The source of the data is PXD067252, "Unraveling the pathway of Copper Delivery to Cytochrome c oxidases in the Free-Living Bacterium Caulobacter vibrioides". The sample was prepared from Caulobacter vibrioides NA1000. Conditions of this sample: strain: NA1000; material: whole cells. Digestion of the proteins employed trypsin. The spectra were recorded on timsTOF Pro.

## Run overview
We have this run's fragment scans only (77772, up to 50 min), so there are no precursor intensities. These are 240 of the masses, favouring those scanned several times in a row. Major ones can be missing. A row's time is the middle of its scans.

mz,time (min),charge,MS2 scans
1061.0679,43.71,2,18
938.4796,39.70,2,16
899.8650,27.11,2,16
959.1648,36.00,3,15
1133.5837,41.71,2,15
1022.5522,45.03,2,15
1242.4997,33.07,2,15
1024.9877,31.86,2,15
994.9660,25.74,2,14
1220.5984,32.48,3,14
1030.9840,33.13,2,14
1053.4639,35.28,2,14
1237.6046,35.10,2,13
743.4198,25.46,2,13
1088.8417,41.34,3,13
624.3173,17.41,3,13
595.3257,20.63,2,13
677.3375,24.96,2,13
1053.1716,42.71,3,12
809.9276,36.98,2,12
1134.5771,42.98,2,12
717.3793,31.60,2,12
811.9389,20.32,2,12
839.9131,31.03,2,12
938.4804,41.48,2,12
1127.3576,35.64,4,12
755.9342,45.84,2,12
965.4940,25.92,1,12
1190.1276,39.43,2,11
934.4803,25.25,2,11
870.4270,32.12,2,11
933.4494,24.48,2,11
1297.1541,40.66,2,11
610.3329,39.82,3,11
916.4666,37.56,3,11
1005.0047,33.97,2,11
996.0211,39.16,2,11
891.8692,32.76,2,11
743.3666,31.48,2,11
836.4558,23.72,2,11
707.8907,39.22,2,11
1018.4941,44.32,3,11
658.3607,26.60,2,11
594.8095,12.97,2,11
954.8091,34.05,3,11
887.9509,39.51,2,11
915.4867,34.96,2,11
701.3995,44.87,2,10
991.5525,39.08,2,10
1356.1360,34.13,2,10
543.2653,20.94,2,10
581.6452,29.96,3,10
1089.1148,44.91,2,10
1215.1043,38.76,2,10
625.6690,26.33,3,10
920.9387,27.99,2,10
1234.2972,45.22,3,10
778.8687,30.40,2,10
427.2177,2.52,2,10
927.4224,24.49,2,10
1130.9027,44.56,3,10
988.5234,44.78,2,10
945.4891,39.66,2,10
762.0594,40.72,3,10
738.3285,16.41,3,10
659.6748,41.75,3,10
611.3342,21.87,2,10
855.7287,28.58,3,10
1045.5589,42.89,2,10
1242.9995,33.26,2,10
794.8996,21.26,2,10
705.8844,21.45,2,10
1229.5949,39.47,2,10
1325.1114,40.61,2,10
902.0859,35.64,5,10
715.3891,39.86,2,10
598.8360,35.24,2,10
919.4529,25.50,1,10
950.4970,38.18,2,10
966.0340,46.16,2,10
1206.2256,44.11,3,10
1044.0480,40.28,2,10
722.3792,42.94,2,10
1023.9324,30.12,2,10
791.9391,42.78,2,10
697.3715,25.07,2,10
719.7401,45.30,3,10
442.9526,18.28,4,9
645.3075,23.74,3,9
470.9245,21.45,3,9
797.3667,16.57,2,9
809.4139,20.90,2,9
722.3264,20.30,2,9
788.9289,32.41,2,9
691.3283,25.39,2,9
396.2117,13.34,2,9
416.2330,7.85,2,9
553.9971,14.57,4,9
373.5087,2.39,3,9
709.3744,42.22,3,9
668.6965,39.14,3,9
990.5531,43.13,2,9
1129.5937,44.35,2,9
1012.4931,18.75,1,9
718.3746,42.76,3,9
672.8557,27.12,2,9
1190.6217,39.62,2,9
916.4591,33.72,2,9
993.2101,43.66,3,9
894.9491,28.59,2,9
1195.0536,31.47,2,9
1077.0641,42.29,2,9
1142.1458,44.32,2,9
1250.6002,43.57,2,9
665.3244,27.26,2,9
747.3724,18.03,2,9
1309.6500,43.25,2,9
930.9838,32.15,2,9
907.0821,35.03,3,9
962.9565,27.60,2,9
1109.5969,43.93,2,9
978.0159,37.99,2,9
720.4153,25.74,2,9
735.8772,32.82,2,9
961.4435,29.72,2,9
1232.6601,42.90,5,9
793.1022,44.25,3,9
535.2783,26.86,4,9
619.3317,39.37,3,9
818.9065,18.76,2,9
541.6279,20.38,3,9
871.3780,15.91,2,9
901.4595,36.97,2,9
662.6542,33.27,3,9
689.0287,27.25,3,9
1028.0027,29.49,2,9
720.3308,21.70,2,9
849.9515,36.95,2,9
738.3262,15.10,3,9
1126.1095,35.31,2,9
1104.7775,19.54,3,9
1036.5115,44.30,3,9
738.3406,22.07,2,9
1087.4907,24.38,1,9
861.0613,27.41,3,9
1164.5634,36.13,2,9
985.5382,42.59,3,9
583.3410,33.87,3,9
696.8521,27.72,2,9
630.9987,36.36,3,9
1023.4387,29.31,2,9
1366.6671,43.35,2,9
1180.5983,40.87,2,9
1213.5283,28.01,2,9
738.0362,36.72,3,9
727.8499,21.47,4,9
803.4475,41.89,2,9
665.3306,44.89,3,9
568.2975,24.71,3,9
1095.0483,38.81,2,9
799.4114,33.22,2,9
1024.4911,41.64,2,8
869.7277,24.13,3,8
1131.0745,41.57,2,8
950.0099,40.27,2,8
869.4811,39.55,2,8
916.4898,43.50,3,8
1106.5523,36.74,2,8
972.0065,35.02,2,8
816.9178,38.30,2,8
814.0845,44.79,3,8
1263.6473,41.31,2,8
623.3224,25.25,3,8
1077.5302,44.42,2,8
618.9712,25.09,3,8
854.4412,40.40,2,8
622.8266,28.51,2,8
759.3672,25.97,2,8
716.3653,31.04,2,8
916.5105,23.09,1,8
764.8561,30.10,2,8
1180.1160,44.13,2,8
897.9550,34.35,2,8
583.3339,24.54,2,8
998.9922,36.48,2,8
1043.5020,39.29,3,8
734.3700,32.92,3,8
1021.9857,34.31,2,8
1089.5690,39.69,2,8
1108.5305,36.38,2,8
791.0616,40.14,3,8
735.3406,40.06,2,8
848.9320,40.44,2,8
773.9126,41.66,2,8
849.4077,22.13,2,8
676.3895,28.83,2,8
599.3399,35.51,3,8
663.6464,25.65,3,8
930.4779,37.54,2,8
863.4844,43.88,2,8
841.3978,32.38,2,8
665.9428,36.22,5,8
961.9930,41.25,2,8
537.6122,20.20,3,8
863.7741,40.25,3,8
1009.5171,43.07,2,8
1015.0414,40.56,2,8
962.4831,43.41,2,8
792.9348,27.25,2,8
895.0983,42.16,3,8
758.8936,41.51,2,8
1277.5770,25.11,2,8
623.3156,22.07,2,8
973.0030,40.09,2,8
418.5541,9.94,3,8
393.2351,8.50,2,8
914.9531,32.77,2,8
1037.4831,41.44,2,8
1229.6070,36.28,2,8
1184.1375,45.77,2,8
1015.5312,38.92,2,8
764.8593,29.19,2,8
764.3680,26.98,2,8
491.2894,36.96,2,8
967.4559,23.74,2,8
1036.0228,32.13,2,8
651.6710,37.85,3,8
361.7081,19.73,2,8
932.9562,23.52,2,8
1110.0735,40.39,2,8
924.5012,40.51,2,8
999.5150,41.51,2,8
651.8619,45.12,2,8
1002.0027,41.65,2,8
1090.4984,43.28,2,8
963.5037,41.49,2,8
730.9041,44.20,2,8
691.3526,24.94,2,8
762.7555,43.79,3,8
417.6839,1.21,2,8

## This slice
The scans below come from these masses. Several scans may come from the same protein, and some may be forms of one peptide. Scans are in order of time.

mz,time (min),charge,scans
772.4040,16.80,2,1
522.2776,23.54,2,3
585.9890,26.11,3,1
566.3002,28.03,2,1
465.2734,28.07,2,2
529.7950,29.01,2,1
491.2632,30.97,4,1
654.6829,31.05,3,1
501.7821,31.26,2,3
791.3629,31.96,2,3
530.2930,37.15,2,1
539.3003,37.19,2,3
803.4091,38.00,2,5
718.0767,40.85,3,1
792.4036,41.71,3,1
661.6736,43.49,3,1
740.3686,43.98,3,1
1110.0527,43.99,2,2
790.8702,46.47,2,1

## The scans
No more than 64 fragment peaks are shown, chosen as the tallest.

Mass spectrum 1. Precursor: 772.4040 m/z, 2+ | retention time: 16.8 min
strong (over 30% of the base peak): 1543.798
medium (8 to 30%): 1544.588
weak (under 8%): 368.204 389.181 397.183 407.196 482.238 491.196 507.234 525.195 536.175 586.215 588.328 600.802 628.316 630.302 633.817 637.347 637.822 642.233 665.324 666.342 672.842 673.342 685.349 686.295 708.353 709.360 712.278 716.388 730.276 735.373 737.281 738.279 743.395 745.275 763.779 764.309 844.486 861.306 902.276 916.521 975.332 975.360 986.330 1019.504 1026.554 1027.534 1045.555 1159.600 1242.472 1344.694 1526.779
Interpreted peaks: y4 at 588.33, y5 at 716.39, y6 at 844.49, y9 at 1159.60, y11 at 1344.69, y11(2+) at 672.84, y12(2+) at 708.35, b12(2+) at 685.35, y8-18 at 1026.55, y8-17 at 1027.53, y10-18(2+) at 628.32, b5-18 at 482.24, parent at 1543.80, y11(2+) isotope at 673.34
Ranked matches:
- KAANDEAKQYLHR, 0.90

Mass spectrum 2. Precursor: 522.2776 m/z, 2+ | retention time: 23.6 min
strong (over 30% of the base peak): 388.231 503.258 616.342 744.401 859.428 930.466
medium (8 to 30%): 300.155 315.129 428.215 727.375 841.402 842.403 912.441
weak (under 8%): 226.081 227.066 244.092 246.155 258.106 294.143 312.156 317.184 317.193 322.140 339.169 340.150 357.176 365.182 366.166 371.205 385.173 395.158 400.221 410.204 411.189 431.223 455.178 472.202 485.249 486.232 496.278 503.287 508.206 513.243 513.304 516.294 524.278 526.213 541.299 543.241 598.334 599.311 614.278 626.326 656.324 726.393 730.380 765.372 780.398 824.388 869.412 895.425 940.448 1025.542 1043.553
Interpreted peaks: y2 at 246.16, y3 at 317.19, y4 at 388.23, y5 at 503.26, y6 at 616.34, y7 at 744.40, y8 at 859.43, y9 at 930.47, b3 at 300.16, b4 at 428.22, b5 at 541.30, b6 at 656.32, y4-17 at 371.21, y5-18 at 485.25, y5-17 at 486.23, y6-18 at 598.33, y6-17 at 599.31, y7-18 at 726.39, y8-17 at 842.40, b4-18 at 410.20, b4-17 at 411.19, b5-17 at 524.28, a4 at 400.22, a5 at 513.30, parent at 1043.55, DQ internal at 244.09, DAA internal at 258.11, ADQ internal at 315.13, DQL internal at 357.18, DQLD internal at 472.20
Ranked matches:
- LADQLDAAAR, 0.99

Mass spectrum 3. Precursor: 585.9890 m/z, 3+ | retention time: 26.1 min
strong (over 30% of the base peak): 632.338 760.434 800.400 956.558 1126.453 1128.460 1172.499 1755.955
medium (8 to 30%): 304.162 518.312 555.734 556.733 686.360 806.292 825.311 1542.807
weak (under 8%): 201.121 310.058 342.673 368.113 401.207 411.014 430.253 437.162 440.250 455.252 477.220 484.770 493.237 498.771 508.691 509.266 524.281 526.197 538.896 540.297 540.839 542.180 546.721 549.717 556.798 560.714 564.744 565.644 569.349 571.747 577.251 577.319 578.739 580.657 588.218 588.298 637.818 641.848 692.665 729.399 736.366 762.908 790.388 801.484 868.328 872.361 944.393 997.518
Interpreted peaks: y5 at 632.34, y6 at 760.43, y7(2+) at 430.25, y8 at 956.56, b6 at 686.36, b7 at 800.40, b9(2+) at 498.77, parent at 1755.96, PVKD internal at 440.25
Ranked matches:
- EGRPFVNPVKDQTLR, 0.90

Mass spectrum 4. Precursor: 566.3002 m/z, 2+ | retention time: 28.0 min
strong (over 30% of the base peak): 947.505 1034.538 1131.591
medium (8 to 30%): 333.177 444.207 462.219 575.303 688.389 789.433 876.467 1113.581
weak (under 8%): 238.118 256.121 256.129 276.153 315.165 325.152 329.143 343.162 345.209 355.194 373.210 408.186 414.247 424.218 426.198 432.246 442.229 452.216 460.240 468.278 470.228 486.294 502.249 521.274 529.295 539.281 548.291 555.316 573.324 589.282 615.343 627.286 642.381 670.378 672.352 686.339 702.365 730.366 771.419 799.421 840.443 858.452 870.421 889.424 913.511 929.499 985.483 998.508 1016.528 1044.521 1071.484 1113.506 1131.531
Interpreted peaks: y2 at 276.15, y3 at 333.18, y4 at 462.22, y5 at 575.30, y6 at 688.39, y7 at 789.43, y8 at 876.47, y9 at 947.51, y10 at 1034.54, b3 at 256.13, b4 at 343.16, b5 at 444.21, b7 at 670.38, b8 at 799.42, b10 at 985.48, y3-18 at 315.17, y7-18 at 771.42, y8-18 at 858.45, y9-18 at 929.50, y10-18 at 1016.53, b3-18 at 238.12, b4-18 at 325.15, b5-18 at 426.20, b6-18 at 539.28, a7 at 642.38, parent at 1131.59, ASTL internal at 373.21
Ranked matches:
- PSASTLIEGEK, 0.99

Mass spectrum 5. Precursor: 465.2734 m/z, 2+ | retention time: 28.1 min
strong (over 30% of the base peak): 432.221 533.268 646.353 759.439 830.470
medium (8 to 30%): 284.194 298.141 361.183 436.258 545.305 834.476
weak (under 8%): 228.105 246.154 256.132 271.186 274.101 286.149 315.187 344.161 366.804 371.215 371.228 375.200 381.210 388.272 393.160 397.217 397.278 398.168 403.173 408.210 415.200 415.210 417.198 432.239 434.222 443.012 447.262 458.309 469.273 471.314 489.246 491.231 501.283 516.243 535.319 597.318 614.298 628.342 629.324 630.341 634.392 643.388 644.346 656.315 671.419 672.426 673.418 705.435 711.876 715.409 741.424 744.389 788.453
Interpreted peaks: y3 at 361.18, y4 at 432.22, y5 at 533.27, y6 at 646.35, y7 at 759.44, y8 at 830.47, b3 at 284.19, b4 at 397.28, y2-18 at 286.15, y3-17 at 344.16, y4-17 at 415.20, y5-17 at 516.24, y6-18 at 628.34, y6-17 at 629.32, y7-18 at 741.42, y7-18(2+) at 371.22
Ranked matches:
- VALLTAGER, 0.99

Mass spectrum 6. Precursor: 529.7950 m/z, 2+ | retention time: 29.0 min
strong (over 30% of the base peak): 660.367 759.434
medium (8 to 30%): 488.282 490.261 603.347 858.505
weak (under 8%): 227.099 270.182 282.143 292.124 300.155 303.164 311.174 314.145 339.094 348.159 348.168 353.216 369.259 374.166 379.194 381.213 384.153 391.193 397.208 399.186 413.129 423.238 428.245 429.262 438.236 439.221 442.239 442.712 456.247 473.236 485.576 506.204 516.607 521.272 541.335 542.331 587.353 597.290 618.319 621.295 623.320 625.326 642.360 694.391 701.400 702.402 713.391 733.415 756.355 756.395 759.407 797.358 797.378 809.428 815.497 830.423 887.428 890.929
Interpreted peaks: y3 at 391.19, y4 at 490.26, y5 at 603.35, y6 at 660.37, y7 at 759.43, y8 at 858.51, b3 at 300.16, b5 at 456.25, y3-17 at 374.17, y4-17 at 473.24, y6-18 at 642.36, b3-18 at 282.14, b4-18 at 381.21, b5-18 at 438.24, AVV internal at 270.18
Ranked matches:
- EAVVGIVSER, 0.99

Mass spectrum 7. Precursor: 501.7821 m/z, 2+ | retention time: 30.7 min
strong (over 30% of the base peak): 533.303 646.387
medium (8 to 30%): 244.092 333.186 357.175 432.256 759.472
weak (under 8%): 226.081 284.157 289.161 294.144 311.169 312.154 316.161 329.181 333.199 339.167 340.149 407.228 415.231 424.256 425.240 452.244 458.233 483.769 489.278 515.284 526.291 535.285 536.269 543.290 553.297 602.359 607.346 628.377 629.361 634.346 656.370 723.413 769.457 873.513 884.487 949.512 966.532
Interpreted peaks: y3 at 333.19, y4 at 432.26, y5 at 533.30, y6 at 646.39, y7 at 759.47, y8 at 873.51, b2 at 244.09, b3 at 357.18, y3-17 at 316.16, y4-17 at 415.23, y6-18 at 628.38, y6-17 at 629.36, b2-18 at 226.08, b3-18 at 339.17, b3-17 at 340.15, b4-18 at 452.24, b5-18 at 553.30, a3 at 329.18
Ranked matches:
- ENLLTVTGR, 0.99

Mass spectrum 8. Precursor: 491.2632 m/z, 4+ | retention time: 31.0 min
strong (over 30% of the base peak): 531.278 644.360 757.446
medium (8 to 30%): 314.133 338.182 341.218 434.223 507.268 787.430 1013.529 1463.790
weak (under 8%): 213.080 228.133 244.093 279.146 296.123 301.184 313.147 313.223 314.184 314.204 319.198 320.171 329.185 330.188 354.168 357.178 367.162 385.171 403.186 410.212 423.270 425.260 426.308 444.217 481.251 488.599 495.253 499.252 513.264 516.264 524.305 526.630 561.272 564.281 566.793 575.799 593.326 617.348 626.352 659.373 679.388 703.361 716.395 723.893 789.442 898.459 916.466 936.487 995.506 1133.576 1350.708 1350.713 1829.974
Interpreted peaks: y3 at 425.26, y5 at 659.37, y5(2+) at 330.19, y6 at 716.40, y7 at 787.43, y8 at 916.47, y9 at 1013.53, y9(2+) at 507.27, y10(2+) at 575.80, y12 at 1350.71, y13 at 1463.79, y13(3+) at 488.60, b6 at 499.25, b16(3+) at 513.26, y8-18 at 898.46, y9-18 at 995.51, y10-17 at 1133.58, y10-18(2+) at 566.79, y13-17(2+) at 723.89, GAD internal at 244.09, SIH-18 internal at 320.17, SIH internal at 338.18, GADL internal at 357.18
Ranked matches:
- AAGADLISIHPEAGPHLHR, 0.50
- AAGADIISIHPEAGPHLHR, 0.50

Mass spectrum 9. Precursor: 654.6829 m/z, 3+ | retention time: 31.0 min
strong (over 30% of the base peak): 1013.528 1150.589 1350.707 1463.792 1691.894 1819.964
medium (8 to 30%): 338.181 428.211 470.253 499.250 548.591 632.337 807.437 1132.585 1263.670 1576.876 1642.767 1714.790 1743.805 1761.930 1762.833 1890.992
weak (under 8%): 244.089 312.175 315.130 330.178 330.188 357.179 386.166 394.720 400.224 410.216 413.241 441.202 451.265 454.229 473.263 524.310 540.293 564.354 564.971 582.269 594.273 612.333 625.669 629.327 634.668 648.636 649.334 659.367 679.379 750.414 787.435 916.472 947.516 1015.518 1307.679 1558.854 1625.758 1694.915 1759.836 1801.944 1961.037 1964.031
Interpreted peaks: y2 at 312.18, y5 at 659.37, y5(2+) at 330.19, y7 at 787.44, y8 at 916.47, y9 at 1013.53, y10 at 1150.59, y11 at 1263.67, y11(2+) at 632.34, y12 at 1350.71, y13 at 1463.79, y14 at 1576.88, y15 at 1691.89, y17 at 1819.96, y18 at 1890.99, b5 at 386.17, b6 at 499.25, b7 at 612.33, y10-18 at 1132.59, y14-18 at 1558.85, y17-18 at 1801.94, AGAD internal at 315.13, SIH internal at 338.18, GADL internal at 357.18, ADLI internal at 413.24, ISIH internal at 451.27
Ranked matches:
- AAGADLISIHPEAGPHLHR, 0.50
- AAGADIISIHPEAGPHLHR, 0.50

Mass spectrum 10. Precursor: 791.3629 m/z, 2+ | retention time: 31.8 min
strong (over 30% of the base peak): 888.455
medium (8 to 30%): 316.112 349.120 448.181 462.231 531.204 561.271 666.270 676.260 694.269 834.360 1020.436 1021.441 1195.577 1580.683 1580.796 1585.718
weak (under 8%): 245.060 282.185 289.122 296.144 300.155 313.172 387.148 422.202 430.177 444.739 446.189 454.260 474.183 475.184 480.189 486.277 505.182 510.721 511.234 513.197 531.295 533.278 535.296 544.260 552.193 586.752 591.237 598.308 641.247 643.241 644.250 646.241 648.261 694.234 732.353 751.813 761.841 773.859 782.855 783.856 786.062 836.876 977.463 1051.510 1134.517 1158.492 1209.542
Interpreted peaks: y4 at 531.30, y7 at 888.46, y7(2+) at 444.74, y8 at 1051.51, y10 at 1195.58, b3 at 316.11, b4 at 387.15, b5 at 474.18, b6 at 531.20, b7 at 694.27, b6-18 at 513.20, b7-18 at 676.26, a5 at 446.19, a7 at 666.27, parent-17(2+) at 782.86
Ranked matches:
- N[Deamidated]EAASGYPPYNIER, 0.85

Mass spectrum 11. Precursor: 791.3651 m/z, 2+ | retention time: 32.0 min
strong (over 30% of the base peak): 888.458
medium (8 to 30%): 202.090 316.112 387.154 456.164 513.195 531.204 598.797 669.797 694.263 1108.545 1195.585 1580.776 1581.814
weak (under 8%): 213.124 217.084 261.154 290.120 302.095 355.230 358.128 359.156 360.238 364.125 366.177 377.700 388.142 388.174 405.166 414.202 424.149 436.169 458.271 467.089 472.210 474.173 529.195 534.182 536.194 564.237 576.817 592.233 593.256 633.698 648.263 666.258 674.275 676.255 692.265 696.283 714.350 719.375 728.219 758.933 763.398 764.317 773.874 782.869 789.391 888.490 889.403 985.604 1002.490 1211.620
Same precursor as scan 10 and at about the same time. Recurring here: scan 10's b3, b4, b6, b7, y7 and y10.
Interpreted peaks: y7 at 888.46, y9 at 1108.55, y10 at 1195.59, b3 at 316.11, b4 at 387.15, b6 at 531.20, b7 at 694.26, b5-18 at 456.16, b6-18 at 513.20, b7-18 at 676.26, a2 at 217.08, a4 at 359.16, PPYNIE internal at 714.35
Ranked matches:
- N[Deamidated]EAASGYPPYNIER, 0.70

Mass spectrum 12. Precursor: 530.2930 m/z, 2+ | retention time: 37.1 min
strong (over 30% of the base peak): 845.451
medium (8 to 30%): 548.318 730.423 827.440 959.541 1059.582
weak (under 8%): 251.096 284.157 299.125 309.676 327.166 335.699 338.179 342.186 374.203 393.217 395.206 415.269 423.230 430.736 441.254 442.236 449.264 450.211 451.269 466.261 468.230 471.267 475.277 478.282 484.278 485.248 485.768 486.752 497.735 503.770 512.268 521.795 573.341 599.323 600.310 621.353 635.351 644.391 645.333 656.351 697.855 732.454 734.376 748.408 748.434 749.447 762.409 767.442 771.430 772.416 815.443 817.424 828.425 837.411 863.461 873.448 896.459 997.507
Interpreted peaks: y2 at 338.18, y3 at 451.27, y4 at 548.32, y5 at 635.35, y6 at 748.43, y7 at 845.45, y7(2+) at 423.23, b5 at 512.27, y6-18 at 730.42, y7-18 at 827.44, y7-17 at 828.43, a3 at 284.16, a5 at 484.28, parent at 1059.58
Ranked matches:
- TID[Dehydrated]LSPLYR, 0.55
- TIDLS[Dehydrated]PLYR, 0.30

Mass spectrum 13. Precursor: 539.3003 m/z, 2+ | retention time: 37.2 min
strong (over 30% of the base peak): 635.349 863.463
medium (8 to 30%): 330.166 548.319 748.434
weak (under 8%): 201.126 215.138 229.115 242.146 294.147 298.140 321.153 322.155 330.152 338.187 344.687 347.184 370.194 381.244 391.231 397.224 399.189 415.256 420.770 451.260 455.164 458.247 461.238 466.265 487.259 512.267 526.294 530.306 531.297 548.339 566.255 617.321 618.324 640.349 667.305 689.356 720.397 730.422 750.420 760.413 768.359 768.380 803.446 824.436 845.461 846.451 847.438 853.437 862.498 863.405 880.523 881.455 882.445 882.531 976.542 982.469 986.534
Interpreted peaks: y2 at 338.19, y3 at 451.26, y4 at 548.32, y5 at 635.35, y6 at 748.43, y7 at 863.46, y8 at 976.54, b2 at 215.14, b3 at 330.17, y2-17 at 321.15, y4-18 at 530.31, y4-17 at 531.30, y5-17 at 618.32, y6-18 at 730.42, y7-18 at 845.46, b5-18 at 512.27, SPLY internal at 461.24
Ranked matches:
- TIDLSPLYR, 0.99

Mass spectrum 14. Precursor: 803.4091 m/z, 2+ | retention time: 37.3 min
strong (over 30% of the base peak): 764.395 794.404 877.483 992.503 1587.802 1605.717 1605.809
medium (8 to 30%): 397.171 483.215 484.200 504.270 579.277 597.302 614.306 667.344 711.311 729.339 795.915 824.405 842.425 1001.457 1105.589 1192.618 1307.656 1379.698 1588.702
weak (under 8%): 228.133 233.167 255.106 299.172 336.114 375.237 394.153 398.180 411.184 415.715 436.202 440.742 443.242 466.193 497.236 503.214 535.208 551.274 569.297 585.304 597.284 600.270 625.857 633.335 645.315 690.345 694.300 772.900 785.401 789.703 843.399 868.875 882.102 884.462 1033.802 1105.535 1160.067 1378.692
Interpreted peaks: y3 at 375.24, y4 at 504.27, y5 at 667.34, y6 at 764.40, y7 at 877.48, y8 at 992.50, y9 at 1105.59, y10 at 1192.62, y11 at 1307.66, y12 at 1378.69, b2 at 228.13, b3 at 299.17, b6 at 614.31, b7 at 729.34, b8 at 842.43, y11-18(2+) at 645.32, b4-17 at 397.17, b5-18 at 483.22, b5-17 at 484.20, b6-17 at 597.28, b8-18 at 824.41, parent-18(2+) at 794.40, parent at 1605.81
Ranked matches:
- QVADSLDLPYETVR, 0.99

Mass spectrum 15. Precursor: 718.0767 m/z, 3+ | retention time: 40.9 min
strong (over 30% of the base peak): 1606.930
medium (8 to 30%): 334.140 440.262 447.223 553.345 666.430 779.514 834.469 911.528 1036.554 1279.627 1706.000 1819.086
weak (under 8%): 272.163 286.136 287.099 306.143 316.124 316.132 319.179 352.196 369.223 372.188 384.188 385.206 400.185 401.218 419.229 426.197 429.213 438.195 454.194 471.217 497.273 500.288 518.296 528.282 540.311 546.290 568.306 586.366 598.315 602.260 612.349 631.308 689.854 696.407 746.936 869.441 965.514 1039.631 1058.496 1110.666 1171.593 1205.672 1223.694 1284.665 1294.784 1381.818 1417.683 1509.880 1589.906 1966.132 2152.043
Interpreted peaks: y5 at 586.37, y8 at 911.53, y9 at 1039.63, y10 at 1110.67, y12 at 1294.78, y13 at 1381.82, y14 at 1509.88, y15 at 1606.93, y16 at 1706.00, y17 at 1819.09, y18 at 1966.13, b3 at 334.14, b4 at 447.22, b5 at 546.29, y14-17(2+) at 746.94, y15-17 at 1589.91, b3-18 at 316.13, b4-18 at 429.21, b5-18 at 528.28, b12-18 at 1223.69, b12-18(2+) at 612.35, a3 at 306.14, a4 at 419.23, a5 at 518.30, SAL internal at 272.16, PQSA internal at 384.19, PQSAL internal at 497.27, PQSALA internal at 568.31
Ranked matches:
- EGFIVPQSALAKPEVLQGLR, 0.99
Probably co-isolated: DGNIAMPFVSSGLK (2+, m/z 718.37): b3 at 287.10, b4 at 400.19, b5 at 471.22, b6 at 602.26, y8 at 834.47, y9 at 965.51, y10 at 1036.55

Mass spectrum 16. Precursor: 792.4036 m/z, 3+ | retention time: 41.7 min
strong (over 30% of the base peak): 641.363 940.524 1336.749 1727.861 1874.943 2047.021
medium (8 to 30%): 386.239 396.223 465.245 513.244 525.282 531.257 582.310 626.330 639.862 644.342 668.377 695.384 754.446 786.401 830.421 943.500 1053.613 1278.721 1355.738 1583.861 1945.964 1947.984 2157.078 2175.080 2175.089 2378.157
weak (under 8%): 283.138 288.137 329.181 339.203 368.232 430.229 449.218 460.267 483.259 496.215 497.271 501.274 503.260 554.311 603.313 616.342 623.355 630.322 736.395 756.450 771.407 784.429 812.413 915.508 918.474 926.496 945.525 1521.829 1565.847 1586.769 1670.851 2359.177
Interpreted peaks: y3 at 460.27, y12 at 1355.74, y14(2+) at 771.41, y15 at 1670.85, y16 at 1727.86, y17 at 1874.94, y18 at 1945.96, y19 at 2047.02, y20 at 2175.08, b3 at 329.18, b4 at 430.23, b5 at 501.27, y20-18 at 2157.08, b5-18 at 483.26, b6-18 at 630.32, parent-18(3+) at 786.40
Ranked matches:
- TVQTAFGEADNALVQLAADERR, 0.90
Probably co-isolated: TFGPGAIWIPASPAAK (2+, m/z 792.43): y4 at 386.24, b6 at 531.26, y7 at 641.36, b7 at 644.34, y8 at 754.45, b8 at 830.42, y9 at 940.52, b9 at 943.50, y10 at 1053.61, y13 at 1278.72

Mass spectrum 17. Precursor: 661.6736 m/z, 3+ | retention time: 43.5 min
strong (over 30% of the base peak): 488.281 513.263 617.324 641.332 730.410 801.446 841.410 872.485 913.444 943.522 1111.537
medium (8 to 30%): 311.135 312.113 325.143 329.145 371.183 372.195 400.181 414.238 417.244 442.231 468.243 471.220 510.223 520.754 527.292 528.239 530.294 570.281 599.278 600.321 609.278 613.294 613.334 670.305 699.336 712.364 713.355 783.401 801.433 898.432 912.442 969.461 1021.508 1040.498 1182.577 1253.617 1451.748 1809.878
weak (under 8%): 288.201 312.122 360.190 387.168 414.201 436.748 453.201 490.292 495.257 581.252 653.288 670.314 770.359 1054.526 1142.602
Interpreted peaks: y2 at 288.20, y3 at 417.24, y4 at 488.28, y5 at 617.32, y6 at 730.41, y7 at 801.45, y8 at 872.49, y8(2+) at 436.75, y9 at 943.52, y11 at 1142.60, b4 at 329.15, b5 at 442.23, b6 at 513.26, b7 at 641.33, b8 at 712.36, b9 at 841.41, b10 at 912.44, b11 at 1040.50, b12 at 1111.54, b13 at 1182.58, b14 at 1253.62, y10-18(2+) at 527.29, b4-18 at 311.14, b6-18 at 495.26, a5 at 414.24, a7 at 613.33, AQAE internal at 400.18
Ranked matches:
- AAADLAQAEAQAAALEAELR, 0.99

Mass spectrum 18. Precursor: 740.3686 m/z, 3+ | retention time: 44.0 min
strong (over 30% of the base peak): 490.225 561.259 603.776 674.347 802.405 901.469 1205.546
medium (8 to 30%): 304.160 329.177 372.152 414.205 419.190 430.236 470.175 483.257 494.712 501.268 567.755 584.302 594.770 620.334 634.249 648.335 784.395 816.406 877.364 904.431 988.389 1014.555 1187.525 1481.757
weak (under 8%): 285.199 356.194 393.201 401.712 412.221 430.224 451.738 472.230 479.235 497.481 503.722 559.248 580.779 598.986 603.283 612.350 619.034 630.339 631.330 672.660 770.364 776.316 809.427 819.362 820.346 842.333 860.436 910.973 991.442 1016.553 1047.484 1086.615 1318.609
Compared with scan 16, the neutral mass is about 156.10 Da lighter. Shared peaks include that scan's b3, b4 and b5. Shifted by that mass: that scan's y3 to 304.16 (y2 here).
Interpreted peaks: y2 at 304.16, y3 at 419.19, y4 at 490.23, y5 at 561.26, y6 at 674.35, y7 at 802.41, y7(2+) at 401.71, y8 at 901.47, y9 at 1014.56, b3 at 329.18, b4 at 430.22, b5 at 501.27, b6 at 648.34, b12 at 1205.55, b13 at 1318.61, y7-18 at 784.40, y7-17(2+) at 393.20, b4-18 at 412.22, b5-18 at 483.26, b12-18 at 1187.53, ADNA internal at 372.15
Ranked matches:
- TVQTAFGEADNALVQLAADER, 0.99

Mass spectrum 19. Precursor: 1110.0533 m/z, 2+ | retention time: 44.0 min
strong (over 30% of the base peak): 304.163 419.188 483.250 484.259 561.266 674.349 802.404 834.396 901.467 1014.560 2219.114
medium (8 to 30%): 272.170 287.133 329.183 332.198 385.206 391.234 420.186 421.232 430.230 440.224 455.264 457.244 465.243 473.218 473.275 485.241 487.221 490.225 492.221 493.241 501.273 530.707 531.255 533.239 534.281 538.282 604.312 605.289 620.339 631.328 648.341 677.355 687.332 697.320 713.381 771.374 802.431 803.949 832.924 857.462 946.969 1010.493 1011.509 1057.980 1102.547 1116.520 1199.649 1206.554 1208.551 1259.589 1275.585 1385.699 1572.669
The same neutral mass as scan 18, in a different charge state and at about the same time. The peaks in common include scan 18's y2, y3, y4, y5, y6, y7, y8 and y9.
Interpreted peaks: y2 at 304.16, y3 at 419.19, y4 at 490.23, y5 at 561.27, y6 at 674.35, y7 at 802.40, y8 at 901.47, y9 at 1014.56, y11 at 1199.65, y13 at 1385.70, b3 at 329.18, b4 at 430.23, b5 at 501.27, b6 at 648.34, b8 at 834.40, y2-17 at 287.13, b5-18 at 483.25, a5 at 473.28, a6 at 620.34
Ranked matches:
- TVQTAFGEADNALVQLAADER, 0.99

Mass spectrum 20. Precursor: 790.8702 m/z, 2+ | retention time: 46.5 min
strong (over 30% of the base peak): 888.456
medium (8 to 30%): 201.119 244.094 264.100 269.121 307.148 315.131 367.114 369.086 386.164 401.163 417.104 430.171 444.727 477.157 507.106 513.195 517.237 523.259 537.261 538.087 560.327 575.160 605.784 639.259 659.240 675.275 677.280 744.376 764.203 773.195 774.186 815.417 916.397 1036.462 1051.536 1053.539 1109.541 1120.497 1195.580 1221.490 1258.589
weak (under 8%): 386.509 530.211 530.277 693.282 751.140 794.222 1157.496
Relative to scan 10, the neutral mass is about 0.99 Da lighter. Shared peaks include that scan's y7, y7(2+) and y10. Shifted by that mass: scan 10's b3 to 315.13, b4 to 386.16, b6 to 530.21, b7 to 693.28.
Interpreted peaks: y7 at 888.46, y7(2+) at 444.73, y8 at 1051.54, y10 at 1195.58, b2 at 244.09, b3 at 315.13, b4 at 386.16, b6 at 530.21, b7 at 693.28, b6-17 at 513.20, b7-18 at 675.28
Ranked matches:
- NEAASGYPPYNIER, 0.90

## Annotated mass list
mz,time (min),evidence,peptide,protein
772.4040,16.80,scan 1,KAANDEAKQYLHR,Small heat shock protein (A0A0H3CAF1)
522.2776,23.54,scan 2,LADQLDAAAR,Small heat shock protein (A0A0H3CAF1)
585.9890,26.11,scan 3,EGRPFVNPVKDQTLR,Ring hydroxylating diooxygenase (A0A0H3C7S2)
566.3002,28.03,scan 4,PSASTLIEGEK,Small heat shock protein (A0A0H3CAF1)
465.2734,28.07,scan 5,VALLTAGER,Outer membrane protein oprM (A0A0H3CB93)
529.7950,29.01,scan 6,EAVVGIVSER,CBS domain containing protein (A0A0H3CBA0)
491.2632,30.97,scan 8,AAGADLISIHPEAGPHLHR (I or L uncertain),rpe
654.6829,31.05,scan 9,AAGADLISIHPEAGPHLHR (I or L uncertain),rpe
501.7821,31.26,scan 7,ENLLTVTGR,Small heat shock protein (A0A0H3CAF1)
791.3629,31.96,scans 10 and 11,N[Deamidated]EAASGYPPYNIER,Small heat shock protein (A0A0H3CAF1)
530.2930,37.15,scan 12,TID[Dehydrated]LSPLYR (site uncertain),Small heat shock protein (A0A0H3CAF1)
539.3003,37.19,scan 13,TIDLSPLYR,Small heat shock protein (A0A0H3CAF1)
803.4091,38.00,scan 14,QVADSLDLPYETVR,Uncharacterized protein (A0A0H3C734)
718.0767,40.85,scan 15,EGFIVPQSALAKPEVLQGLR,Uncharacterized protein (A0A0H3C734)
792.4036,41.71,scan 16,TVQTAFGEADNALVQLAADERR,Outer membrane protein oprM (A0A0H3CB93)
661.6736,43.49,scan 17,AAADLAQAEAQAAALEAELR,Outer membrane protein oprM (A0A0H3CB93)
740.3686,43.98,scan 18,TVQTAFGEADNALVQLAADER,Outer membrane protein oprM (A0A0H3CB93)
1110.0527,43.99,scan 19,TVQTAFGEADNALVQLAADER,Outer membrane protein oprM (A0A0H3CB93)
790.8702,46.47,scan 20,NEAASGYPPYNIER,Small heat shock protein (A0A0H3CAF1)

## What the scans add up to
- Scans 1, 2, 4, 7, 10, 12, 13 and 20: 6 peptides of Small heat shock protein (CCNA_02341, A0A0H3CAF1). These scans cover residues 3-11, 19-42, 68-89 and 140-150 of its 152 residues. Scan 11 may belong here too.
- Scans 5, 16, 17, 18 and 19: 4 peptides of Outer membrane protein oprM (CCNA_03299, A0A0H3CB93). These scans cover residues 244-263 and 402-432 of its 503 residues.
- Scans 14 and 15: 2 peptides of Uncharacterized protein (CCNA_00551, A0A0H3C734). These scans cover residues 75-88 and 106-125 of its 146 residues.